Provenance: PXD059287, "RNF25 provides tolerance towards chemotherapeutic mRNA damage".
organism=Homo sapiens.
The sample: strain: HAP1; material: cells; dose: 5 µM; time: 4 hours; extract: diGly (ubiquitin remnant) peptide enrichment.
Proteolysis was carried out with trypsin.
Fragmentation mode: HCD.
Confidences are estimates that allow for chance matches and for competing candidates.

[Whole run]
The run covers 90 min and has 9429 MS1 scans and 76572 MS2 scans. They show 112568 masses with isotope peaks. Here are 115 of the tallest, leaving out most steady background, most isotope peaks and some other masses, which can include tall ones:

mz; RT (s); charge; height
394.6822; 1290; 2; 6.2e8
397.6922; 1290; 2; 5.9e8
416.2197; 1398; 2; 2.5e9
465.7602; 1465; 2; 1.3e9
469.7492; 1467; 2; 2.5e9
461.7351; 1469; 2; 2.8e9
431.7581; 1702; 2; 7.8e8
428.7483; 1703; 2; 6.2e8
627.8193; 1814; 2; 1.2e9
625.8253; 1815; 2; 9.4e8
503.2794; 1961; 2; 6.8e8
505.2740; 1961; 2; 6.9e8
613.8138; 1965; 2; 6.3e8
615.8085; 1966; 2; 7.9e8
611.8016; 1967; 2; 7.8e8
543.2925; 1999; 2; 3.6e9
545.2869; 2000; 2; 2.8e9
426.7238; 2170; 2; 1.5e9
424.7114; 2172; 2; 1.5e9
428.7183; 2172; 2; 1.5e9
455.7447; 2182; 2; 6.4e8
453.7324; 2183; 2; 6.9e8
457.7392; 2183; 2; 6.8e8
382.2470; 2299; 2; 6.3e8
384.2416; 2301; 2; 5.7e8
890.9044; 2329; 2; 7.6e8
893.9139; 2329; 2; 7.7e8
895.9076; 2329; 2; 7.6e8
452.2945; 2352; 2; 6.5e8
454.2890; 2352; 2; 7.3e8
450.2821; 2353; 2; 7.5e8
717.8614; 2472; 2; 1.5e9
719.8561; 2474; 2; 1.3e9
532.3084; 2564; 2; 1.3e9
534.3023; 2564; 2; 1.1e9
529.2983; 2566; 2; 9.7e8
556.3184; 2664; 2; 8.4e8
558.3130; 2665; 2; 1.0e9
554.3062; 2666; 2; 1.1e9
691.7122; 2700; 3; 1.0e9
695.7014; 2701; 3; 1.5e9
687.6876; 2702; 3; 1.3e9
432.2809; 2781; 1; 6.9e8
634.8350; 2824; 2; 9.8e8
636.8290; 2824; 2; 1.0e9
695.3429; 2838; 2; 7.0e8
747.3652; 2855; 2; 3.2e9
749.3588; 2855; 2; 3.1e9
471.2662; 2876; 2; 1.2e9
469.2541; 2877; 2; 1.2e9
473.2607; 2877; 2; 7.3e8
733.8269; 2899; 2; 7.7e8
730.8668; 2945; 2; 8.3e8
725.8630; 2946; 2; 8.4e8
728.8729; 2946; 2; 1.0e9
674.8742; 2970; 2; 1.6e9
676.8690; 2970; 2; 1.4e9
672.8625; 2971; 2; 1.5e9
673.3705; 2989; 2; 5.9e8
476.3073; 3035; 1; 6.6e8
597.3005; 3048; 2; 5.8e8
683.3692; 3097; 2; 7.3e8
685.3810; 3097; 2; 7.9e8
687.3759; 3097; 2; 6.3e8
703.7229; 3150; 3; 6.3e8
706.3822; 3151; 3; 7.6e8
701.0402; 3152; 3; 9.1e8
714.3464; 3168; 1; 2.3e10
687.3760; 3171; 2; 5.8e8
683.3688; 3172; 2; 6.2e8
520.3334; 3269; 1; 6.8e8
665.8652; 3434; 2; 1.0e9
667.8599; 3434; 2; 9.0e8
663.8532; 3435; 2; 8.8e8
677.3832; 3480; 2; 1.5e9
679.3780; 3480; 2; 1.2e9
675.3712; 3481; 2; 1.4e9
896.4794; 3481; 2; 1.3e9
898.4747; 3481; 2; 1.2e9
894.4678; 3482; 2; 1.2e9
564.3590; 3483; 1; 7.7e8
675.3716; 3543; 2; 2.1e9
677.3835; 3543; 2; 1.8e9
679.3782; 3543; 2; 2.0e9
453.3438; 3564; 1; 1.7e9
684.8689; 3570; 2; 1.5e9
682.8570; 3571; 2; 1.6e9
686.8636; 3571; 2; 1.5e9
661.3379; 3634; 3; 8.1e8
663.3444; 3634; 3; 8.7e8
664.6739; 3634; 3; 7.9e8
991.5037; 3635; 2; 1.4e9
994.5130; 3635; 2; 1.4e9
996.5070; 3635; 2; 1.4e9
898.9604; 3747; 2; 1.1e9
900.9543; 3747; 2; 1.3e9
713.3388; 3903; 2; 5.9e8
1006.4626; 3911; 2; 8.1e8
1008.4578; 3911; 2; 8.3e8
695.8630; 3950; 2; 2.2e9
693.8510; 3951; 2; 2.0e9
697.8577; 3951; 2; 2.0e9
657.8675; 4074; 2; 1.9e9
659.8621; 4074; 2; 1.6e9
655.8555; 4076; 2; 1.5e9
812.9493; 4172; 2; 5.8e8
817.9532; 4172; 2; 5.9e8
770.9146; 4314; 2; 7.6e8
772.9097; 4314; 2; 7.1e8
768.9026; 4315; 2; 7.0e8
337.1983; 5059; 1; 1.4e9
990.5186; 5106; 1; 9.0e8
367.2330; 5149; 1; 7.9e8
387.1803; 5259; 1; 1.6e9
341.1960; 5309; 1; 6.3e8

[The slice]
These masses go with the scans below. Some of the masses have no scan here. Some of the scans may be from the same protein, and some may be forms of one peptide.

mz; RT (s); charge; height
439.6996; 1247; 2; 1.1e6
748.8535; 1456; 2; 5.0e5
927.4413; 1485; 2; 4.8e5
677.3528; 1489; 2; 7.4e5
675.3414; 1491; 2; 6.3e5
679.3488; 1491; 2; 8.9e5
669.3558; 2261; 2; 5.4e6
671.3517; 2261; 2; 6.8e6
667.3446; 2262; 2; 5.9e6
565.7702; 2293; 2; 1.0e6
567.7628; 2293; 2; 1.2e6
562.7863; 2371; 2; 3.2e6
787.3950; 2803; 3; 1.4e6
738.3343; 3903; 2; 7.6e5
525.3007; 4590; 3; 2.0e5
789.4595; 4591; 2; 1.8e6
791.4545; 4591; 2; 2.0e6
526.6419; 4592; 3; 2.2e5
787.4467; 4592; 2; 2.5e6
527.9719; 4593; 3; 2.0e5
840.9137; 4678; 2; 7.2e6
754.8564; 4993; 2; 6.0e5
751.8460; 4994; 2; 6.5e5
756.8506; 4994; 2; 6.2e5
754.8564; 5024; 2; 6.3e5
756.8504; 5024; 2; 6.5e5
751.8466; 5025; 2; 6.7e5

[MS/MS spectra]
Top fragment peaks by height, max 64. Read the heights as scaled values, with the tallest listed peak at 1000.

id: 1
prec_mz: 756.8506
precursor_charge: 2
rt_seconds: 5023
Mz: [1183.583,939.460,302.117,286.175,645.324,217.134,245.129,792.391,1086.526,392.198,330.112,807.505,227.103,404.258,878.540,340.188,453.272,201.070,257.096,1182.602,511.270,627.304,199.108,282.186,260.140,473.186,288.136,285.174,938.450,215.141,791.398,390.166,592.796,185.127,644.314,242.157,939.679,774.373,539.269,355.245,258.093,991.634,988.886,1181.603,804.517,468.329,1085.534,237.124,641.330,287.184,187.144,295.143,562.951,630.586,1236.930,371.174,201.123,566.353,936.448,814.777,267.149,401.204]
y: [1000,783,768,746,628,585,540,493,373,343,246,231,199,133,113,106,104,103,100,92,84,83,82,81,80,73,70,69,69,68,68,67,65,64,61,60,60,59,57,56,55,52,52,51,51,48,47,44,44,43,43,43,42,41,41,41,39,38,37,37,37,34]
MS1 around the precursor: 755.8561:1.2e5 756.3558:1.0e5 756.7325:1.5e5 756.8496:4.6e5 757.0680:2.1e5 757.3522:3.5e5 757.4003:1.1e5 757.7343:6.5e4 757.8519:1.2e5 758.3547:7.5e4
Peptide matches:
- TC[+125.0477]PFFFPFDTR[+10.0083] (90%)
Marked peaks: 1183.583 = y9, 939.460 = y7, 302.117 = a2, 286.175 = y2, 645.324 = y5, 217.134 = internal PF-CO, 245.129 = internal PF, 792.391 = y6, 1086.526 = y8, 392.198 = internal PFF, 330.112 = b2, 473.186 = internal C[+125.0477]PF, 185.127 = y1, 539.269 = internal PFFF, 295.143 = internal FF, 267.149 = internal FF-CO, 401.204 = y3

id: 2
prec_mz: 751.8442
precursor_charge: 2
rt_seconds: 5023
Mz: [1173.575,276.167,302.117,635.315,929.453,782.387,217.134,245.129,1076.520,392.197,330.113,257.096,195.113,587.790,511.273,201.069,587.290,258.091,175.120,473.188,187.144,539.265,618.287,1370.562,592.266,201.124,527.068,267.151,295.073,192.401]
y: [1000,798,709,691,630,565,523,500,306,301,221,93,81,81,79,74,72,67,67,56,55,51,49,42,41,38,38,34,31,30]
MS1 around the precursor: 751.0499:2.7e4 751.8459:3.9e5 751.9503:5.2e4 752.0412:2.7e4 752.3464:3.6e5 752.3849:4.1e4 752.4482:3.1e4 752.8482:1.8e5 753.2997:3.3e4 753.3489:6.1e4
Against scan 1, this peptide measures about 10.01 Da lighter. The peaks in common include that scan's b2. Moved by the same mass: scan 1's y1 to 175.120, y2 to 276.167, y5 to 635.315, y6 to 782.387, y7 to 929.453.
Peptide matches:
- TC[+125.0477]PFFFPFDTR (90%)
Marked peaks: 1173.575 = y9, 276.167 = y2, 302.117 = a2, 635.315 = y5, 929.453 = y7, 782.387 = y6, 217.134 = internal PF-CO, 245.129 = internal PF, 1076.520 = y8, 392.197 = internal PFF, 330.113 = b2, 587.790 = y9++ M+1, 587.290 = y9++, 175.120 = y1, 473.188 = internal C[+125.0477]PF, 539.265 = internal PFFF, 618.287 = y5-NH3

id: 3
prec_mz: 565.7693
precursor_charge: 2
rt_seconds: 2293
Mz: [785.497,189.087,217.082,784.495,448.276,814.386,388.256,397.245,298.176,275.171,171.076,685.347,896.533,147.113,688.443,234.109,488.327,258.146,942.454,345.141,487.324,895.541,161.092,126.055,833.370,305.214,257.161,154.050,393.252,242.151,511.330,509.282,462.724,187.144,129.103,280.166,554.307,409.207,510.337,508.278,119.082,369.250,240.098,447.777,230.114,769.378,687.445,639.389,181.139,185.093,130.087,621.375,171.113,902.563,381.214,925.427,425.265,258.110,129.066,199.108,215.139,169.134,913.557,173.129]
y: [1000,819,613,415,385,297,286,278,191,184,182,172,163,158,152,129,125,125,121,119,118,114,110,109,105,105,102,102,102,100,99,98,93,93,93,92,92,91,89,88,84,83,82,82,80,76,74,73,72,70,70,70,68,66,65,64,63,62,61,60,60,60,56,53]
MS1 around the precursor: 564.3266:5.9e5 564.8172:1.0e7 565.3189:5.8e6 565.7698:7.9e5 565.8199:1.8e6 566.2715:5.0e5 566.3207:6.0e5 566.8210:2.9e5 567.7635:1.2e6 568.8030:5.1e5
Peptide matches:
- TSQEMEMLR[+6.0201] (99%)
Marked peaks: 189.087 = b2, 814.386 = y6, 171.076 = b2-H2O, 685.347 = y5, 942.454 = y7, 345.141 = internal SQE, 161.092 = a2, 462.724 = y7-H2O++, 554.307 = y4, 181.139 = y1, 925.427 = y7-NH3, 425.265 = y3

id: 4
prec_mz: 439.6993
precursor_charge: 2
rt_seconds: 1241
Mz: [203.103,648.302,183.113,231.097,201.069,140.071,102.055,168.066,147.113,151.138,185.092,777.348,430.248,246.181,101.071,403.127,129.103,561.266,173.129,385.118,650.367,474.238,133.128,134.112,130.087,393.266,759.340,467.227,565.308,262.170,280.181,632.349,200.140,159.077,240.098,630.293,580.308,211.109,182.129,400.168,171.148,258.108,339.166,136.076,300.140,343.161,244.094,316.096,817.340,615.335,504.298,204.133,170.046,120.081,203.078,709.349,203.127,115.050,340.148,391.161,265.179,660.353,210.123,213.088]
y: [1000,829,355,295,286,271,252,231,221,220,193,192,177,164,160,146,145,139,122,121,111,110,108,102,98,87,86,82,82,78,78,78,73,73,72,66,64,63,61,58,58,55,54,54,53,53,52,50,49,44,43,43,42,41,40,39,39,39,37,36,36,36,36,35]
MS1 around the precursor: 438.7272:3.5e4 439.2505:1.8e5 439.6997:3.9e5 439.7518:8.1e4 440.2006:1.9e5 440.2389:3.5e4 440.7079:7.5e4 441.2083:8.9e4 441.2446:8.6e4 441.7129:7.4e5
Peptide matches:
- TESSC[+125.0477]VK (90%)
Marked peaks: 203.103 = a2, 648.302 = y5, 231.097 = b2, 102.055 = E immonium, 147.113 = y1, 777.348 = y6, 246.181 = y2, 403.127 = internal SSC[+125.0477], 129.103 = y1-H2O, 561.266 = y4, 385.118 = internal SSC[+125.0477]-H2O, 474.238 = y3, 130.087 = y1-NH3, 759.340 = y6-H2O, 630.293 = y5-H2O, 213.088 = b2-H2O

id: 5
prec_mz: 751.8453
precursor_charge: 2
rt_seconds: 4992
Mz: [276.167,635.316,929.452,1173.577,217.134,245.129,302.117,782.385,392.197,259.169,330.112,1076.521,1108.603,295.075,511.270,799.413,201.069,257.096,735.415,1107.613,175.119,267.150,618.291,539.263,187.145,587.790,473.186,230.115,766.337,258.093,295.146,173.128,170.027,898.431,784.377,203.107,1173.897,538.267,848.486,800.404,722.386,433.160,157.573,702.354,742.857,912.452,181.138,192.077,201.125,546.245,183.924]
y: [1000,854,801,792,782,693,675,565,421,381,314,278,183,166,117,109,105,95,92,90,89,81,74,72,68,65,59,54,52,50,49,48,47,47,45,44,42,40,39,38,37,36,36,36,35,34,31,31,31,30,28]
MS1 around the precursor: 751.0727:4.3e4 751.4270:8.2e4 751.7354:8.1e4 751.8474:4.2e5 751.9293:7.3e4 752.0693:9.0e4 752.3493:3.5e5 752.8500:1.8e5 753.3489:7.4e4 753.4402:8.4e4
The same precursor as scan 2. Shared peaks include scan 2's b2, y1, y2, y5, y6, y7, y8 and y9.
Peptide matches:
- TC[+125.0477]PFFFPFDTR (90%)
Marked peaks: 276.167 = y2, 635.316 = y5, 929.452 = y7, 1173.577 = y9, 217.134 = internal PF-CO, 245.129 = internal PF, 302.117 = a2, 782.385 = y6, 392.197 = internal PFF, 330.112 = b2, 1076.521 = y8, 175.119 = y1, 267.150 = internal FF-CO, 618.291 = y5-NH3, 539.263 = internal PFFF, 473.186 = internal C[+125.0477]PF, 295.146 = internal FF, 538.267 = y4

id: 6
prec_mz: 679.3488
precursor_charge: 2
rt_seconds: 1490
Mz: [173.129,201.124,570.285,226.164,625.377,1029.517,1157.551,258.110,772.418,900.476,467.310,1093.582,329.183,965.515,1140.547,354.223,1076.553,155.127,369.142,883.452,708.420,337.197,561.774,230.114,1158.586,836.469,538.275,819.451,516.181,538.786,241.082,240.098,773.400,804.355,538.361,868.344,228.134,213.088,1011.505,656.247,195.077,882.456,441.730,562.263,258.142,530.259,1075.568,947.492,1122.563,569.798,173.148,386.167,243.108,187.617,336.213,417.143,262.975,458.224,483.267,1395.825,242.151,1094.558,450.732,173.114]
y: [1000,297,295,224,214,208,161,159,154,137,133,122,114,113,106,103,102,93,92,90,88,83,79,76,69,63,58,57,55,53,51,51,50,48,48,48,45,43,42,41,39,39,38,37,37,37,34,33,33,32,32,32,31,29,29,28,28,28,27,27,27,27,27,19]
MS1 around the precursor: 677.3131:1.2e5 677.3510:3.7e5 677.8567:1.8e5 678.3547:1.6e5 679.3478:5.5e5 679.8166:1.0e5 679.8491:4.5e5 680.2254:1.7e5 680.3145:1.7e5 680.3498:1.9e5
Peptide matches:
- TVQEQM[+15.9949]SALQAK[+8.0142] (99%)
Marked peaks: 173.129 = a2, 201.124 = b2, 570.285 = y10-H2O++, 226.164 = y2, 625.377 = y6, 1029.517 = y9, 258.110 = internal QE, 772.418 = y7, 900.476 = y8, 467.310 = y4, 1093.582 = y10-CH4SO, 329.183 = b3, 965.515 = y9-CH4SO, 1140.547 = y10-NH3, 354.223 = y3, 155.127 = y1, 883.452 = y8-NH3, 337.197 = y3-NH3, 230.114 = internal QE-CO, 836.469 = y8-CH4SO, 240.098 = internal QE-H2O, 228.134 = internal VQ, 1011.505 = y9-H2O, 882.456 = y8-H2O, 441.730 = y8-H2O++, 386.167 = internal QEQ, 336.213 = y3-H2O, 458.224 = b4, 242.151 = internal LQ

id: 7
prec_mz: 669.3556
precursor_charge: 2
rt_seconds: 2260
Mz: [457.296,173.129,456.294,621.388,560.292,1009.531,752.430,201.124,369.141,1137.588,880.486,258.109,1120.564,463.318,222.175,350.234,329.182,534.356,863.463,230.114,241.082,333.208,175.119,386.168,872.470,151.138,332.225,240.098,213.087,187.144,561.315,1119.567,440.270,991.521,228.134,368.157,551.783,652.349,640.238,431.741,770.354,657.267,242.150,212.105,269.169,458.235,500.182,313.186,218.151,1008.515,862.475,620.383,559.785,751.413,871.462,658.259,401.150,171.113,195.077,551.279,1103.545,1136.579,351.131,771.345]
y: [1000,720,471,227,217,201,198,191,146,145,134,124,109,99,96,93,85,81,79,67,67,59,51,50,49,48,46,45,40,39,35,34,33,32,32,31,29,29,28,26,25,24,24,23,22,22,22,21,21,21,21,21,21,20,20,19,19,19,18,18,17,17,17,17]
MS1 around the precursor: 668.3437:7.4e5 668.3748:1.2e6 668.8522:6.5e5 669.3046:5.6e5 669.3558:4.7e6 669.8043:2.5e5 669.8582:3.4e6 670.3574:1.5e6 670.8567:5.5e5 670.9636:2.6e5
Relative to scan 6, the neutral mass is about 19.99 Da lighter. The peaks in common include that scan's b2 and b3. Shifted by that mass: that scan's y7 to 752.430, y8 to 880.486, y9 to 1009.531.
Peptide matches:
- TVQEQMSALQAK[+4.0251] (99%)
Marked peaks: 173.129 = a2, 621.388 = y6, 560.292 = y10-H2O++, 1009.531 = y9, 752.430 = y7, 201.124 = b2, 1137.588 = y10, 880.486 = y8, 258.109 = internal QE, 1120.564 = y10-NH3, 463.318 = y4, 222.175 = y2, 350.234 = y3, 329.182 = b3, 534.356 = y5, 863.463 = y8-NH3, 230.114 = internal QE-CO, 333.208 = y3-NH3, 386.168 = internal QEQ, 151.138 = y1, 332.225 = y3-H2O, 240.098 = internal QE-H2O, 991.521 = y9-H2O, 228.134 = internal VQ, 368.157 = internal QEQ-H2O, 431.741 = y8-H2O++, 242.150 = internal LQ, 313.186 = internal ALQ, 862.475 = y8-H2O

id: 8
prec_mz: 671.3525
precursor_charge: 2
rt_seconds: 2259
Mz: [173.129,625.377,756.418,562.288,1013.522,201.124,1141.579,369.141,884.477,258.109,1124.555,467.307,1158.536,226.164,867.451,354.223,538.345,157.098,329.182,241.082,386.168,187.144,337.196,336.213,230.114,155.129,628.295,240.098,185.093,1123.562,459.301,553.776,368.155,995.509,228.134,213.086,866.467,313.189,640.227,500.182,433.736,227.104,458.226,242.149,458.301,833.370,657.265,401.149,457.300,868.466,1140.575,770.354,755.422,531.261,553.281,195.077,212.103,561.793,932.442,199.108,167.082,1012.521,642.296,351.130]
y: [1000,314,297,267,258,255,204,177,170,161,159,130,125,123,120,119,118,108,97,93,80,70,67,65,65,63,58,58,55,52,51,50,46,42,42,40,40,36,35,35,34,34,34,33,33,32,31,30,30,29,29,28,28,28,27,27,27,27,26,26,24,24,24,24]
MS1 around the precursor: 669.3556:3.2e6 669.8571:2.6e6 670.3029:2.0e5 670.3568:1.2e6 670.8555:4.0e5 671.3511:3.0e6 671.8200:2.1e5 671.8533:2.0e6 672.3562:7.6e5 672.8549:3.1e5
Against scan 6, the neutral mass is about 15.99 Da lighter. The peaks in common include scan 6's b2, b3, b4, y1, y2, y3, y4 and y6. Moved by the same mass: that scan's y7 to 756.418, y8 to 884.477, y9 to 1013.522.
Peptide matches:
- TVQEQMSALQAK[+8.0142] (99%)
Marked peaks: 173.129 = a2, 625.377 = y6, 756.418 = y7, 562.288 = y10-H2O++, 1013.522 = y9, 201.124 = b2, 1141.579 = y10, 884.477 = y8, 258.109 = internal QE, 1124.555 = y10-NH3, 467.307 = y4, 226.164 = y2, 867.451 = y8-NH3, 354.223 = y3, 538.345 = y5, 329.182 = b3, 386.168 = internal QEQ, 337.196 = y3-NH3, 336.213 = y3-H2O, 230.114 = internal QE-CO, 155.129 = y1, 240.098 = internal QE-H2O, 1123.562 = y10-H2O, 368.155 = internal QEQ-H2O, 995.509 = y9-H2O, 228.134 = internal VQ, 866.467 = y8-H2O, 313.189 = y6++, 433.736 = y8-H2O++, 458.226 = b4, 242.149 = internal LQ

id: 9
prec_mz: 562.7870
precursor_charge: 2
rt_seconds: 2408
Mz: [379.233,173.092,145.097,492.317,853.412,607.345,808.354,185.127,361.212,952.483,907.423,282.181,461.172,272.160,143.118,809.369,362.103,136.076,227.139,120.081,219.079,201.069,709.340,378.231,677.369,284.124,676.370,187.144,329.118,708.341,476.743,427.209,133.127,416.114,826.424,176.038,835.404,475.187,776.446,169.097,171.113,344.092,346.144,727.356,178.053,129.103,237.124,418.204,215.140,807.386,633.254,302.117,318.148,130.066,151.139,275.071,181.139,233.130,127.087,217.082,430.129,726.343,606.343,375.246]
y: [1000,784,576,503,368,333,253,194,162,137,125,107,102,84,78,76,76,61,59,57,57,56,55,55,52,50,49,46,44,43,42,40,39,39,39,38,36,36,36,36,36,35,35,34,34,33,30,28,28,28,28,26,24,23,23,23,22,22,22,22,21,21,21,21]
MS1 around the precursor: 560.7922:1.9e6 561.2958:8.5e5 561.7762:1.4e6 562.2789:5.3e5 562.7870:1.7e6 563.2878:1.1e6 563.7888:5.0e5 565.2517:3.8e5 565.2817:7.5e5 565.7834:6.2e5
Peptide matches:
- VM[+15.9949]VDGDIPPR[+10.0083] (95%)
Marked peaks: 379.233 = y3, 492.317 = y4, 607.345 = y5, 185.127 = y1, 282.181 = y2, 633.254 = b6

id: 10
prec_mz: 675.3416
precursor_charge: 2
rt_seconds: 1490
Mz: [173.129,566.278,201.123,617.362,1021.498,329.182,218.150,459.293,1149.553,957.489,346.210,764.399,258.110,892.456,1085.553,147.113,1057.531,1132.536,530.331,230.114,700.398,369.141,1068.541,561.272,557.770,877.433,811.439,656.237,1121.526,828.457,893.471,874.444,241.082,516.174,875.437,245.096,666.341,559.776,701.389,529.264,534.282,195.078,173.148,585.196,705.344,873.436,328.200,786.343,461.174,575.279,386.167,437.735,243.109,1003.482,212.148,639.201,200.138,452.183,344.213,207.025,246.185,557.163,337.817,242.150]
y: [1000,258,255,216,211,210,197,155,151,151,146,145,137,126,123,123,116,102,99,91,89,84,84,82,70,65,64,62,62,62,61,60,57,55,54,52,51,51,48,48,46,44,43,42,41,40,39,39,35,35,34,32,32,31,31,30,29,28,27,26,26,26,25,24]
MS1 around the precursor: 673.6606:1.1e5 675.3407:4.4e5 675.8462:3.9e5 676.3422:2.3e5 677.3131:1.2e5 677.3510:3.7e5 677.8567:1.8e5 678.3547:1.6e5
Against scan 6, this peptide measures about 8.01 Da lighter. Shared peaks include that scan's b2 and b3. Shifted by that mass: scan 6's y1 to 147.113, y2 to 218.150, y3 to 346.210, y4 to 459.293, y6 to 617.362.
Peptide matches:
- TVQEQM[+15.9949]SALQAK (99%)
Marked peaks: 173.129 = a2, 566.278 = y10-H2O++, 201.123 = b2, 617.362 = y6, 1021.498 = y9, 329.182 = b3, 218.150 = y2, 459.293 = y4, 1149.553 = y10, 346.210 = y3, 764.399 = y7, 258.110 = internal QE, 892.456 = y8, 1085.553 = y10-CH4SO, 147.113 = y1, 1132.536 = b10, 530.331 = y5, 230.114 = internal QE-CO, 700.398 = y7-CH4SO, 1068.541 = b10-CH4SO, 828.457 = y8-CH4SO, 874.444 = y8-H2O, 875.437 = y8-NH3, 666.341 = precursor-H2O++, 328.200 = y3-H2O, 575.279 = y10++, 386.167 = internal QEQ, 1003.482 = y9-H2O, 200.138 = y2-H2O, 242.150 = internal LQ

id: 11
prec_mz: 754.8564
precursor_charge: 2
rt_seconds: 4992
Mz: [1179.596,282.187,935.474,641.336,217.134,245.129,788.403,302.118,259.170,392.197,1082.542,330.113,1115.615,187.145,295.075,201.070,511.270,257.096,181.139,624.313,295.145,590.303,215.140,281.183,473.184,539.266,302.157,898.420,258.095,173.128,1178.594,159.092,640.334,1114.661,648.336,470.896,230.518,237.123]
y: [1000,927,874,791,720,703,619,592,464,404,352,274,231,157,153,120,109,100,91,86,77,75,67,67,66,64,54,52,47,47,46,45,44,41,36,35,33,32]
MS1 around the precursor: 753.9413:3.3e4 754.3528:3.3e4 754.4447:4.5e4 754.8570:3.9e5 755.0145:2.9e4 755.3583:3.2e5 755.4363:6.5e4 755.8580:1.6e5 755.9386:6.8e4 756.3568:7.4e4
Relative to scan 5, the neutral mass is about 6.02 Da heavier. The peaks in common include scan 5's b2. Moved by the same mass: scan 5's y1 to 181.139, y2 to 282.187, y5 to 641.336, y6 to 788.403, y7 to 935.474.
Peptide matches:
- TC[+125.0477]PFFFPFDTR[+6.0201] (90%)
Marked peaks: 1179.596 = y9, 282.187 = y2, 935.474 = y7, 641.336 = y5, 217.134 = internal PF-CO, 245.129 = internal PF, 788.403 = y6, 302.118 = a2, 392.197 = internal PFF, 1082.542 = y8, 330.113 = b2, 181.139 = y1, 624.313 = y5-NH3, 295.145 = internal FF, 590.303 = y9++, 473.184 = internal C[+125.0477]PF, 539.266 = internal PFFF

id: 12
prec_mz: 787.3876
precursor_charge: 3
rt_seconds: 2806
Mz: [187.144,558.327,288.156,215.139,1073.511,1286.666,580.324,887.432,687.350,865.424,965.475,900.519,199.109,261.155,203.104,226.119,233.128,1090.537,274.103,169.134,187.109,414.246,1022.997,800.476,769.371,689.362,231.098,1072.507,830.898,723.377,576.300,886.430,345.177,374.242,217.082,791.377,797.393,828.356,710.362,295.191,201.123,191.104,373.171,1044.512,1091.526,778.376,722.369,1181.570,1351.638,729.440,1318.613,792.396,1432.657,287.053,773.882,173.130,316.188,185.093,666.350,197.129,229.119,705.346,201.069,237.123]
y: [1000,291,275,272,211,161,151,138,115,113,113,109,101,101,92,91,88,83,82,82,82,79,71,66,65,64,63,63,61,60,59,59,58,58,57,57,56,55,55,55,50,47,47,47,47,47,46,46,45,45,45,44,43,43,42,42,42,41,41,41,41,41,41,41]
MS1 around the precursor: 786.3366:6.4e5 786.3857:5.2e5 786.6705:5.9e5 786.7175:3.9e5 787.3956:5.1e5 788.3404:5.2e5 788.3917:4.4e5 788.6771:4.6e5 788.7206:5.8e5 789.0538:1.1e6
Peptide matches:
- TLTDGVLDINHEQENTPSTSGK[+4.0251] (90%)
Marked peaks: 187.144 = a2, 215.139 = b2, 1073.511 = y20++, 580.324 = y6, 887.432 = y16++, 965.475 = y18++, 199.109 = internal TP, 274.103 = internal TDG, 1022.997 = y19++, 830.898 = y15++, 217.082 = internal TD, 797.393 = b8-H2O, 295.191 = y3, 201.123 = internal LD-CO, 373.171 = internal TDGV, 778.376 = y8-NH3, 1181.570 = y11, 1318.613 = y12, 1432.657 = y13, 316.188 = b3, 185.093 = internal PS, 197.129 = b2-H2O, 229.119 = internal LD

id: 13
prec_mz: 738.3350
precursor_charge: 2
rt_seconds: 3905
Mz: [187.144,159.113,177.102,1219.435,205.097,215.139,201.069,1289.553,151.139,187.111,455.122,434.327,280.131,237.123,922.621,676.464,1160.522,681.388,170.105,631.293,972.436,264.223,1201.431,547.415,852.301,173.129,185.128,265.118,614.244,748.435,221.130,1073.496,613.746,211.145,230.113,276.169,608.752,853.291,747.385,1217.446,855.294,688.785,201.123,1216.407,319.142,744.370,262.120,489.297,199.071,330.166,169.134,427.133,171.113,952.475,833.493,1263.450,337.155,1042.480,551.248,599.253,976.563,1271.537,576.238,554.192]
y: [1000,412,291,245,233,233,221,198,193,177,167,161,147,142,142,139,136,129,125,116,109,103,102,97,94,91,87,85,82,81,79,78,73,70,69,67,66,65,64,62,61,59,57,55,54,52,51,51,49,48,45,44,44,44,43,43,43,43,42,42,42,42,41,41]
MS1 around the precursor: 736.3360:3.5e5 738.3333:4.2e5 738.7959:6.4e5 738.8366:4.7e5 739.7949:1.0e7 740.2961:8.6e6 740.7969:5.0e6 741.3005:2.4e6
Peptide matches:
- SVESTC[+125.0477]LC[+125.0477]FAR[+10.0083] (90%)
Marked peaks: 159.113 = a2, 1289.553 = y9, 187.111 = b2, 1160.522 = y8, 631.293 = y4, 972.436 = y6, 185.128 = y1, 1073.496 = y7, 744.370 = y5, 1271.537 = y9-H2O

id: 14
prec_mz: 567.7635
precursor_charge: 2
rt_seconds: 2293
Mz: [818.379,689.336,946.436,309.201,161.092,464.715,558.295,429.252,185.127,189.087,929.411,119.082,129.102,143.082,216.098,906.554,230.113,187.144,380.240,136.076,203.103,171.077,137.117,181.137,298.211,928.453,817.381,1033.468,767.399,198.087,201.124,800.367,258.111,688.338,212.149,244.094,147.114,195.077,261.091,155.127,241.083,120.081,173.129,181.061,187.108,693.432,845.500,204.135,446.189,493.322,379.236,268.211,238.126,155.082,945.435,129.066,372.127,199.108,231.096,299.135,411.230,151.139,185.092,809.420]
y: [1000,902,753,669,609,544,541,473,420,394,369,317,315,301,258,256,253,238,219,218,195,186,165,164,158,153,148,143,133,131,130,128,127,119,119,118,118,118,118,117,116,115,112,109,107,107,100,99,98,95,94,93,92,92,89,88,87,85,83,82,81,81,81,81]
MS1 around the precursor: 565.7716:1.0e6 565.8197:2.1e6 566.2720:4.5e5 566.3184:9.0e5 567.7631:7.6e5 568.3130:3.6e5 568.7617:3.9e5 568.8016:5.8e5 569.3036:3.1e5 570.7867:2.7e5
Relative to scan 3, this peptide measures about 3.99 Da heavier. Recurring here: scan 3's b2. Moved by the same mass: scan 3's y1 to 185.127, y3 to 429.252, y4 to 558.295, y5 to 689.336, y6 to 818.379.
Peptide matches:
- TSQEMEMLR[+10.0083] (99%)
Marked peaks: 818.379 = y6, 689.336 = y5, 946.436 = y7, 161.092 = a2, 464.715 = y7-H2O++, 558.295 = y4, 429.252 = y3, 185.127 = y1, 189.087 = b2, 929.411 = y7-NH3, 216.098 = internal SQ, 230.113 = internal QE-CO, 171.077 = b2-H2O, 298.211 = y2, 1033.468 = y8, 198.087 = internal SQ-H2O, 800.367 = y6-H2O, 258.111 = internal QE, 261.091 = internal EM, 446.189 = b4, 299.135 = b3-H2O

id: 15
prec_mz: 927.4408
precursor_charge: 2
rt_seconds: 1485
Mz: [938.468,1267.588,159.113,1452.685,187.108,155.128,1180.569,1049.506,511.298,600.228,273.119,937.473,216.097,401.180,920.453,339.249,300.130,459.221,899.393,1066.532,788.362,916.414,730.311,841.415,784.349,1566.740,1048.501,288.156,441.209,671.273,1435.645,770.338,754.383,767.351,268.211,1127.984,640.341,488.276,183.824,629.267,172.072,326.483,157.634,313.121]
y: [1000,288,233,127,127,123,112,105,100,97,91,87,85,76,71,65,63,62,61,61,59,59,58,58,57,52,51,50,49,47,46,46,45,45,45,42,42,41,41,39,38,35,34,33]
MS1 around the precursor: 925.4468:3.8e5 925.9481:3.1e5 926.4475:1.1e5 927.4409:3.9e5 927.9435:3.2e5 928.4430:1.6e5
Peptide matches:
- SVTNGQSNQPSNEGDAIK[+8.0142] (99%)
Marked peaks: 938.468 = y9, 159.113 = a2, 1452.685 = y14, 187.108 = b2, 155.128 = y1, 1180.569 = y11, 1049.506 = y10-NH3, 511.298 = y5, 600.228 = internal PSNEGD, 273.119 = internal TNG, 216.097 = internal TN, 401.180 = internal TNGQ, 920.453 = y9-H2O, 339.249 = y3, 300.130 = internal NGQ, 459.221 = b5, 899.393 = b9-NH3, 1066.532 = y10, 788.362 = b8, 916.414 = b9, 841.415 = y8, 1566.740 = y15, 288.156 = b3, 441.209 = b5-H2O, 1435.645 = y14-NH3, 770.338 = b8-H2O, 754.383 = y7, 268.211 = y2, 640.341 = y6, 172.072 = internal NG

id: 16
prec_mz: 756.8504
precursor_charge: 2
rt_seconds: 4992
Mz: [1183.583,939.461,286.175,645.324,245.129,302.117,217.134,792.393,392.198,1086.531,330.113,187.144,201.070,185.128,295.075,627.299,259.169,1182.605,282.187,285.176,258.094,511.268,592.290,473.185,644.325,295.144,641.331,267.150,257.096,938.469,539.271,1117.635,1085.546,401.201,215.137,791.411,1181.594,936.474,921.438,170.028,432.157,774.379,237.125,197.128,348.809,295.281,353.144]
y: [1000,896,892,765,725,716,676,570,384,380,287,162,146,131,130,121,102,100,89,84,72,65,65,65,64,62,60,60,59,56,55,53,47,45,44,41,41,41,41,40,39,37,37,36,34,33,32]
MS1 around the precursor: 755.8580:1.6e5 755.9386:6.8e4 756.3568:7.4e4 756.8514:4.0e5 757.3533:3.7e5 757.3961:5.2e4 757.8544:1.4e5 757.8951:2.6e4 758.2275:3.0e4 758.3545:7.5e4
Same precursor as scan 1. Shared peaks include scan 1's y1, y2, y3, y5, y6, y7, y8 and y9.
Peptide matches:
- TC[+125.0477]PFFFPFDTR[+10.0083] (90%)
Marked peaks: 1183.583 = y9, 939.461 = y7, 286.175 = y2, 645.324 = y5, 245.129 = internal PF, 302.117 = a2, 217.134 = internal PF-CO, 792.393 = y6, 392.198 = internal PFF, 1086.531 = y8, 330.113 = b2, 185.128 = y1, 592.290 = y9++, 473.185 = internal C[+125.0477]PF, 295.144 = internal FF, 267.150 = internal FF-CO, 401.201 = y3, 774.379 = y6-H2O

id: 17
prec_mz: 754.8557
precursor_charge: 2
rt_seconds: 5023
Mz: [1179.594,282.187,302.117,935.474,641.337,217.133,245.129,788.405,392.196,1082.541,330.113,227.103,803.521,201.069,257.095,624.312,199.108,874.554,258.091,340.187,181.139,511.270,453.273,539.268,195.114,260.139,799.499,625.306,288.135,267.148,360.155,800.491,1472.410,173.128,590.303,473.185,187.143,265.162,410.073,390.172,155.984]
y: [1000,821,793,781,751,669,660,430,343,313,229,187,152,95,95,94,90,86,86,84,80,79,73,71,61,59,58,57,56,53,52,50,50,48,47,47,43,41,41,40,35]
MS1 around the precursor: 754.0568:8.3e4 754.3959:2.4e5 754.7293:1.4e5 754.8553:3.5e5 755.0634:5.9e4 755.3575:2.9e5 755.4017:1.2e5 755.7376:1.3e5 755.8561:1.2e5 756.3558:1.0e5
The same precursor as scan 11. The peaks in common include that scan's y1, y2, y5, y6, y7, y8, y9 and y9++.
Peptide matches:
- TC[+125.0477]PFFFPFDTR[+6.0201] (90%)
Marked peaks: 1179.594 = y9, 282.187 = y2, 302.117 = a2, 935.474 = y7, 641.337 = y5, 217.133 = internal PF-CO, 245.129 = internal PF, 788.405 = y6, 392.196 = internal PFF, 1082.541 = y8, 330.113 = b2, 624.312 = y5-NH3, 181.139 = y1, 539.268 = internal PFFF, 360.155 = internal PFD, 590.303 = y9++, 473.185 = internal C[+125.0477]PF, 265.162 = y2-NH3

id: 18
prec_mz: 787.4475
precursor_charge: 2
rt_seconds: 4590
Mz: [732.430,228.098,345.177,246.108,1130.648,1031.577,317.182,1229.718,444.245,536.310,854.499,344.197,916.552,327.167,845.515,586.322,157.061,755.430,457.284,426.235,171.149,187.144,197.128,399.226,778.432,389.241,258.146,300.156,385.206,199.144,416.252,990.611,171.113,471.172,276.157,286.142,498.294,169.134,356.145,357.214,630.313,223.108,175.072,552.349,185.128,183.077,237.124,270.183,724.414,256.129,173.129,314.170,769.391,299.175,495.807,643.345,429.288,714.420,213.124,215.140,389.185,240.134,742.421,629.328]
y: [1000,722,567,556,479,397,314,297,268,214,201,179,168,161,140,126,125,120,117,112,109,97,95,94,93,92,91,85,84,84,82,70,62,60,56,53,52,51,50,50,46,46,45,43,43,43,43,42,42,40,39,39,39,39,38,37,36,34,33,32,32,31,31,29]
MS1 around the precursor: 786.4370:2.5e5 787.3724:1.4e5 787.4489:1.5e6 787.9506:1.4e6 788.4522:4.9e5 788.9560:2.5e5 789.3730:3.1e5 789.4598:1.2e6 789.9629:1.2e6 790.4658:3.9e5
Peptide matches:
- SSAVVVDAIPVFLEK (99%)
Marked peaks: 732.430 = y6, 228.098 = b3-H2O, 345.177 = b4, 246.108 = b3, 1130.648 = y10, 1031.577 = y9, 317.182 = a4, 1229.718 = y11, 444.245 = b5, 536.310 = y4, 344.197 = internal PVF, 916.552 = y8, 327.167 = b4-H2O, 845.515 = y7, 586.322 = internal PVFLE, 157.061 = b2-H2O, 457.284 = internal IPVF, 426.235 = b5-H2O, 171.149 = internal VV-CO, 197.128 = internal PV, 399.226 = internal VDAI, 389.241 = y3, 258.146 = y2-H2O, 300.156 = internal DAI, 385.206 = internal VVDA, 199.144 = internal VV, 416.252 = a5, 171.113 = internal AV, 276.157 = y2, 286.142 = internal VDA, 169.134 = internal PV-CO, 357.214 = internal SAVV, 175.072 = b2, 185.128 = internal AI, 270.183 = internal AVV, 314.170 = internal VVD, 714.420 = y6-H2O

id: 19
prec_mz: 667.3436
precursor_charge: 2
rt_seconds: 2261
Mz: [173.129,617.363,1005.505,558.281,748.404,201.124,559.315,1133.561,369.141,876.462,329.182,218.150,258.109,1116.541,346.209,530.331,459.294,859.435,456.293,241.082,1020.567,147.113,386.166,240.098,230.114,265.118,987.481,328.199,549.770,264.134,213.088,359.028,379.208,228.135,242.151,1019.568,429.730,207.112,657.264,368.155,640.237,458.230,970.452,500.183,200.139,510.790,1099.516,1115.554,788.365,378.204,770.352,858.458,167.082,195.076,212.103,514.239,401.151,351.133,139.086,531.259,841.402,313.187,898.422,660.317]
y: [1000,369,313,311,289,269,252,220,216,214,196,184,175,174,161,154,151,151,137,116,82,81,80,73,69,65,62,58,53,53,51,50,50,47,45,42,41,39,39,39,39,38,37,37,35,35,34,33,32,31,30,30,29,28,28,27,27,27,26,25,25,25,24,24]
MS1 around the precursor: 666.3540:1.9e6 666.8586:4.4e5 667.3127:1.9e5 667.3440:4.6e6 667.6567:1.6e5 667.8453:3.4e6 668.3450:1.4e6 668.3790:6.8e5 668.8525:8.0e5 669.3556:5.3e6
Against scan 7, this peptide measures about 4.02 Da lighter. Recurring here: scan 7's b2 and b3. Moved by the same mass: that scan's y1 to 147.113, y2 to 218.150, y3 to 346.209, y4 to 459.294, y5 to 530.331.
Peptide matches:
- TVQEQMSALQAK (99%)
Marked peaks: 173.129 = a2, 617.363 = y6, 1005.505 = y9, 558.281 = y10-H2O++, 748.404 = y7, 201.124 = b2, 1133.561 = y10, 876.462 = y8, 329.182 = b3, 218.150 = y2, 258.109 = internal QE, 1116.541 = b10, 346.209 = y3, 530.331 = y5, 459.294 = y4, 859.435 = y8-NH3, 147.113 = y1, 386.166 = internal QEQ, 240.098 = internal QE-H2O, 230.114 = internal QE-CO, 328.199 = y3-H2O, 228.135 = internal VQ, 242.151 = internal LQ, 429.730 = y8-H2O++, 368.155 = internal QEQ-H2O, 458.230 = b4, 200.139 = y2-H2O, 1099.516 = b10-NH3, 1115.554 = y10-H2O, 858.458 = y8-H2O, 313.187 = internal ALQ

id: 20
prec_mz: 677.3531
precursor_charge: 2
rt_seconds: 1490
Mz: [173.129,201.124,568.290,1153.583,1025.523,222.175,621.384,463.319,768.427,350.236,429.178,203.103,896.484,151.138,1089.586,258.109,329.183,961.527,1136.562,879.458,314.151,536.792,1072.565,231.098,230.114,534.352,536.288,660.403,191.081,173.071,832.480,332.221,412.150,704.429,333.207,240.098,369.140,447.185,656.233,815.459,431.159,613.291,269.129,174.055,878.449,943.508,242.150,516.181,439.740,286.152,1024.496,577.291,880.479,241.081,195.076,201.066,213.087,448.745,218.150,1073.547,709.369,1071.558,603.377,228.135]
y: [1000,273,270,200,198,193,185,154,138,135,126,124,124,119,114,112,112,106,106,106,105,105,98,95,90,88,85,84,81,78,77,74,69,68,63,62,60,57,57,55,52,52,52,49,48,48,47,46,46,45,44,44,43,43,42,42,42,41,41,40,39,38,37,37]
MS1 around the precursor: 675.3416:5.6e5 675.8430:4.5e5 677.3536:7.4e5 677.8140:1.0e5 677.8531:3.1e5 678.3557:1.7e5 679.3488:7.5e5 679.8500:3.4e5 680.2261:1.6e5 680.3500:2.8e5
Compared with scan 10, the neutral mass is about 4.02 Da heavier. Recurring here: scan 10's b2 and b3. Moved by the same mass: scan 10's y1 to 151.138, y2 to 222.175, y3 to 350.236, y4 to 463.319, y5 to 534.352.
Peptide matches:
- TVQEQM[+15.9949]SALQAK[+4.0251] (99%)
Marked peaks: 173.129 = a2, 201.124 = b2, 568.290 = y10-H2O++, 1153.583 = y10, 1025.523 = y9, 222.175 = y2, 621.384 = y6, 463.319 = y4, 768.427 = y7, 350.236 = y3, 896.484 = y8, 151.138 = y1, 1089.586 = y10-CH4SO, 258.109 = internal QE, 329.183 = b3, 961.527 = y9-CH4SO, 1136.562 = y10-NH3, 879.458 = y8-NH3, 230.114 = internal QE-CO, 534.352 = y5, 832.480 = y8-CH4SO, 332.221 = y3-H2O, 704.429 = y7-CH4SO, 333.207 = y3-NH3, 240.098 = internal QE-H2O, 242.150 = internal LQ, 439.740 = y8-H2O++, 577.291 = y10++, 448.745 = y8++, 603.377 = y6-H2O, 228.135 = internal VQ

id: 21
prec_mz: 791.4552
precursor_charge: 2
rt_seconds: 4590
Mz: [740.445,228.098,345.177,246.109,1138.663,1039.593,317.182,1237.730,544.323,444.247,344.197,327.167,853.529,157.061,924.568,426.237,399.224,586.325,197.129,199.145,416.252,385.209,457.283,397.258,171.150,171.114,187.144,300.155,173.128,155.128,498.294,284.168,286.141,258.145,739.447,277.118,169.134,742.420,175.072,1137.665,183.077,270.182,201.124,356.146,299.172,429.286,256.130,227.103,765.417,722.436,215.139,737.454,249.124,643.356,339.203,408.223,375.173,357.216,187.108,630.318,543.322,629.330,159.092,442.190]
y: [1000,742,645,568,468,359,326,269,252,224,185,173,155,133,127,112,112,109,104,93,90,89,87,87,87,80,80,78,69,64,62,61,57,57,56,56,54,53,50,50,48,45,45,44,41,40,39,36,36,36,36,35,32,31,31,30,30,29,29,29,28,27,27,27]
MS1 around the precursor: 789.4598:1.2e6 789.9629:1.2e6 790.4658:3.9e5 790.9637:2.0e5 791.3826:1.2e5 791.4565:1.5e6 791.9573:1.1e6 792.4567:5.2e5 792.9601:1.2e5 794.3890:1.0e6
Relative to scan 18, the neutral mass is about 8.02 Da heavier. Recurring here: that scan's b2, b3, b4 and b5. Shifted by that mass: scan 18's y2 to 284.168, y3 to 397.258, y4 to 544.323, y6 to 740.445, y7 to 853.529.
Peptide matches:
- SSAVVVDAIPVFLEK[+8.0142] (99%)
Marked peaks: 740.445 = y6, 228.098 = b3-H2O, 345.177 = b4, 246.109 = b3, 1138.663 = y10, 1039.593 = y9, 317.182 = a4, 1237.730 = y11, 544.323 = y4, 444.247 = b5, 344.197 = internal PVF, 327.167 = b4-H2O, 853.529 = y7, 157.061 = b2-H2O, 924.568 = y8, 426.237 = b5-H2O, 399.224 = internal VDAI, 586.325 = internal PVFLE, 197.129 = internal PV, 199.145 = internal VV, 416.252 = a5, 385.209 = internal VVDA, 457.283 = internal IPVF, 397.258 = y3, 171.150 = internal VV-CO, 171.114 = internal AV, 300.155 = internal DAI, 155.128 = y1, 284.168 = y2, 286.141 = internal VDA, 258.145 = internal SAV, 169.134 = internal PV-CO, 175.072 = b2, 270.182 = internal AVV, 722.436 = y6-H2O, 357.216 = internal SAVV

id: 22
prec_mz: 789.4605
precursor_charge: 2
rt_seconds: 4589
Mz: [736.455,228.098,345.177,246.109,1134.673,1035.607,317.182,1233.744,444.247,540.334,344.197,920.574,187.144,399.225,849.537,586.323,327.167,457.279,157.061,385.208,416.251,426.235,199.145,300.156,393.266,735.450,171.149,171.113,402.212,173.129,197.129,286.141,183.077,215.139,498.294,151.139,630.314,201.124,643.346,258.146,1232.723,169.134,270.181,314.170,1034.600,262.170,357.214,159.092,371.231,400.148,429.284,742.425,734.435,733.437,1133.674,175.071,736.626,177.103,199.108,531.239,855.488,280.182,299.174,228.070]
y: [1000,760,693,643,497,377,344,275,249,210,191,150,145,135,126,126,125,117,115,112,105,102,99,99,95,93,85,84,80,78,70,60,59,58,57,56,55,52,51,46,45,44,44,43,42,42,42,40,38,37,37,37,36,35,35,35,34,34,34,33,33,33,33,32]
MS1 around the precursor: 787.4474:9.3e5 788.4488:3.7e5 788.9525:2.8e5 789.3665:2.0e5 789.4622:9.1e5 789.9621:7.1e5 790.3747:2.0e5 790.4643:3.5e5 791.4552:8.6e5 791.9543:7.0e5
Relative to scan 18, the neutral mass is about 4.03 Da heavier. The peaks in common include scan 18's b2, b3, b4 and b5. Shifted by that mass: scan 18's y2 to 280.182, y3 to 393.266, y4 to 540.334, y6 to 736.455, y7 to 849.537.
Peptide matches:
- SSAVVVDAIPVFLEK[+4.0251] (99%)
Marked peaks: 736.455 = y6, 228.098 = b3-H2O, 345.177 = b4, 246.109 = b3, 1134.673 = y10, 1035.607 = y9, 317.182 = a4, 1233.744 = y11, 444.247 = b5, 540.334 = y4, 344.197 = internal PVF, 920.574 = y8, 399.225 = internal VDAI, 849.537 = y7, 586.323 = internal PVFLE, 327.167 = b4-H2O, 457.279 = internal IPVF, 157.061 = b2-H2O, 385.208 = internal VVDA, 416.251 = a5, 426.235 = b5-H2O, 199.145 = internal VV, 300.156 = internal DAI, 393.266 = y3, 171.149 = internal VV-CO, 171.113 = internal AV, 197.129 = internal PV, 286.141 = internal VDA, 151.139 = y1, 258.146 = internal SAV, 169.134 = internal PV-CO, 270.181 = internal AVV, 314.170 = internal VVD, 262.170 = y2-H2O, 357.214 = internal SAVV, 175.071 = b2, 280.182 = y2

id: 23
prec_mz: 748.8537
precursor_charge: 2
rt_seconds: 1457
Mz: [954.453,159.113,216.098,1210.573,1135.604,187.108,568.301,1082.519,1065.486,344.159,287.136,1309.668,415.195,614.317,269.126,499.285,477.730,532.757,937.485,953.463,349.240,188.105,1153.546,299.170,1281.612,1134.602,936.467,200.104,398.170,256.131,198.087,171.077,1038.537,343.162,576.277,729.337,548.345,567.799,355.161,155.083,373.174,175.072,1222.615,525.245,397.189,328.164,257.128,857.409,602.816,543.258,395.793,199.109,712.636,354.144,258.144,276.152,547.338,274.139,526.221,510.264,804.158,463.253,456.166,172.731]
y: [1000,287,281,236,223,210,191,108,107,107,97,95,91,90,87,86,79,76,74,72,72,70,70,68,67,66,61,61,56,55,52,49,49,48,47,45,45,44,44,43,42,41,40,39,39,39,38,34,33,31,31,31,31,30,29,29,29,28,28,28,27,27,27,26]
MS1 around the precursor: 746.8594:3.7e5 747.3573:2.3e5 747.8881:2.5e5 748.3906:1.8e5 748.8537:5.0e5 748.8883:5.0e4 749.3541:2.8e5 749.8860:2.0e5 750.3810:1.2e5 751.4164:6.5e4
Peptide matches:
- NTAGAQPQDDSIGGR[+10.0083] (99%)
Marked peaks: 954.453 = y9, 216.098 = b2, 1210.573 = y12, 1082.519 = y10, 1065.486 = y10-NH3, 344.159 = b4, 287.136 = b3, 415.195 = b5, 614.317 = y6, 269.126 = b3-H2O, 499.285 = y5, 477.730 = y9++, 532.757 = y10-H2O++, 188.105 = a2, 1153.546 = y11, 299.170 = y3, 1281.612 = y13, 200.104 = internal AQ, 398.170 = b5-NH3, 198.087 = b2-H2O, 729.337 = y7, 373.174 = internal DSIG, 525.245 = b6-H2O, 397.189 = b5-H2O, 328.164 = internal AGAQ, 857.409 = y8, 543.258 = b6, 258.144 = internal SIG, 526.221 = b6-NH3

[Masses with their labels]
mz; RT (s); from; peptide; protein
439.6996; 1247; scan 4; TESSC[+125.0477]VK; TRIP12
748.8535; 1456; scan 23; NTAGAQPQDDSIGGR[+10.0083]; TRIP12
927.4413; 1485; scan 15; SVTNGQSNQPSNEGDAIK[+8.0142]; KIF15
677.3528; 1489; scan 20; TVQEQM[+15.9949]SALQAK[+4.0251]; KIF15
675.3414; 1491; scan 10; TVQEQM[+15.9949]SALQAK; KIF15
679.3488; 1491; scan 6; TVQEQM[+15.9949]SALQAK[+8.0142]; KIF15
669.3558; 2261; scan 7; TVQEQMSALQAK[+4.0251]; KIF15
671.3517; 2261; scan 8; TVQEQMSALQAK[+8.0142]; KIF15
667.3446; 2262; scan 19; TVQEQMSALQAK; KIF15
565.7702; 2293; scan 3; TSQEMEMLR[+6.0201]; KIF15
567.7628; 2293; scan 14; TSQEMEMLR[+10.0083]; KIF15
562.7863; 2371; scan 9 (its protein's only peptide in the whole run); VM[+15.9949]VDGDIPPR[+10.0083]; SPIRE2 (rests on one peptide)
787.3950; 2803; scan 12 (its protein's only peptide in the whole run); TLTDGVLDINHEQENTPSTSGK[+4.0251]; PPFIA1 (rests on one peptide)
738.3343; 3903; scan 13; SVESTC[+125.0477]LC[+125.0477]FAR[+10.0083]; TRIP12
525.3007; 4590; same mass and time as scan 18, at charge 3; SSAVVVDAIPVFLEK; TRIP12
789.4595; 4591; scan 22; SSAVVVDAIPVFLEK[+4.0251]; TRIP12
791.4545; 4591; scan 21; SSAVVVDAIPVFLEK[+8.0142]; TRIP12
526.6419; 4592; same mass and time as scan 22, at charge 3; SSAVVVDAIPVFLEK[+4.0251]; TRIP12
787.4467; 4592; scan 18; SSAVVVDAIPVFLEK; TRIP12
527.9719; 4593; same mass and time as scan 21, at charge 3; SSAVVVDAIPVFLEK[+8.0142]; TRIP12
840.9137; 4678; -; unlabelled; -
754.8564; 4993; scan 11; TC[+125.0477]PFFFPFDTR[+6.0201]; TRIP12
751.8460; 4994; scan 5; TC[+125.0477]PFFFPFDTR; TRIP12
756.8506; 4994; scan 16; TC[+125.0477]PFFFPFDTR[+10.0083]; TRIP12
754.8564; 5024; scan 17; TC[+125.0477]PFFFPFDTR[+6.0201]; TRIP12
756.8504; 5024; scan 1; TC[+125.0477]PFFFPFDTR[+10.0083]; TRIP12
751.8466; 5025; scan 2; TC[+125.0477]PFFFPFDTR; TRIP12

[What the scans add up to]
- Scans 1, 2, 4, 5, 11, 13, 16, 17, 18, 21, 22 and 23: 5 peptides of E3 ubiquitin-protein ligase TRIP12 (TRIP12, Q14669). These scans cover residues 19-33, 152-158, 515-529, 618-628 and 1537-1547 of its 1992 residues.
- Scans 3, 6, 7, 8, 10, 14, 15, 19 and 20: 3 peptides of Kinesin-like protein KIF15 (KIF15, Q9NS87). These scans cover residues 11-28, 721-732 and 1322-1330 of its 1388 residues.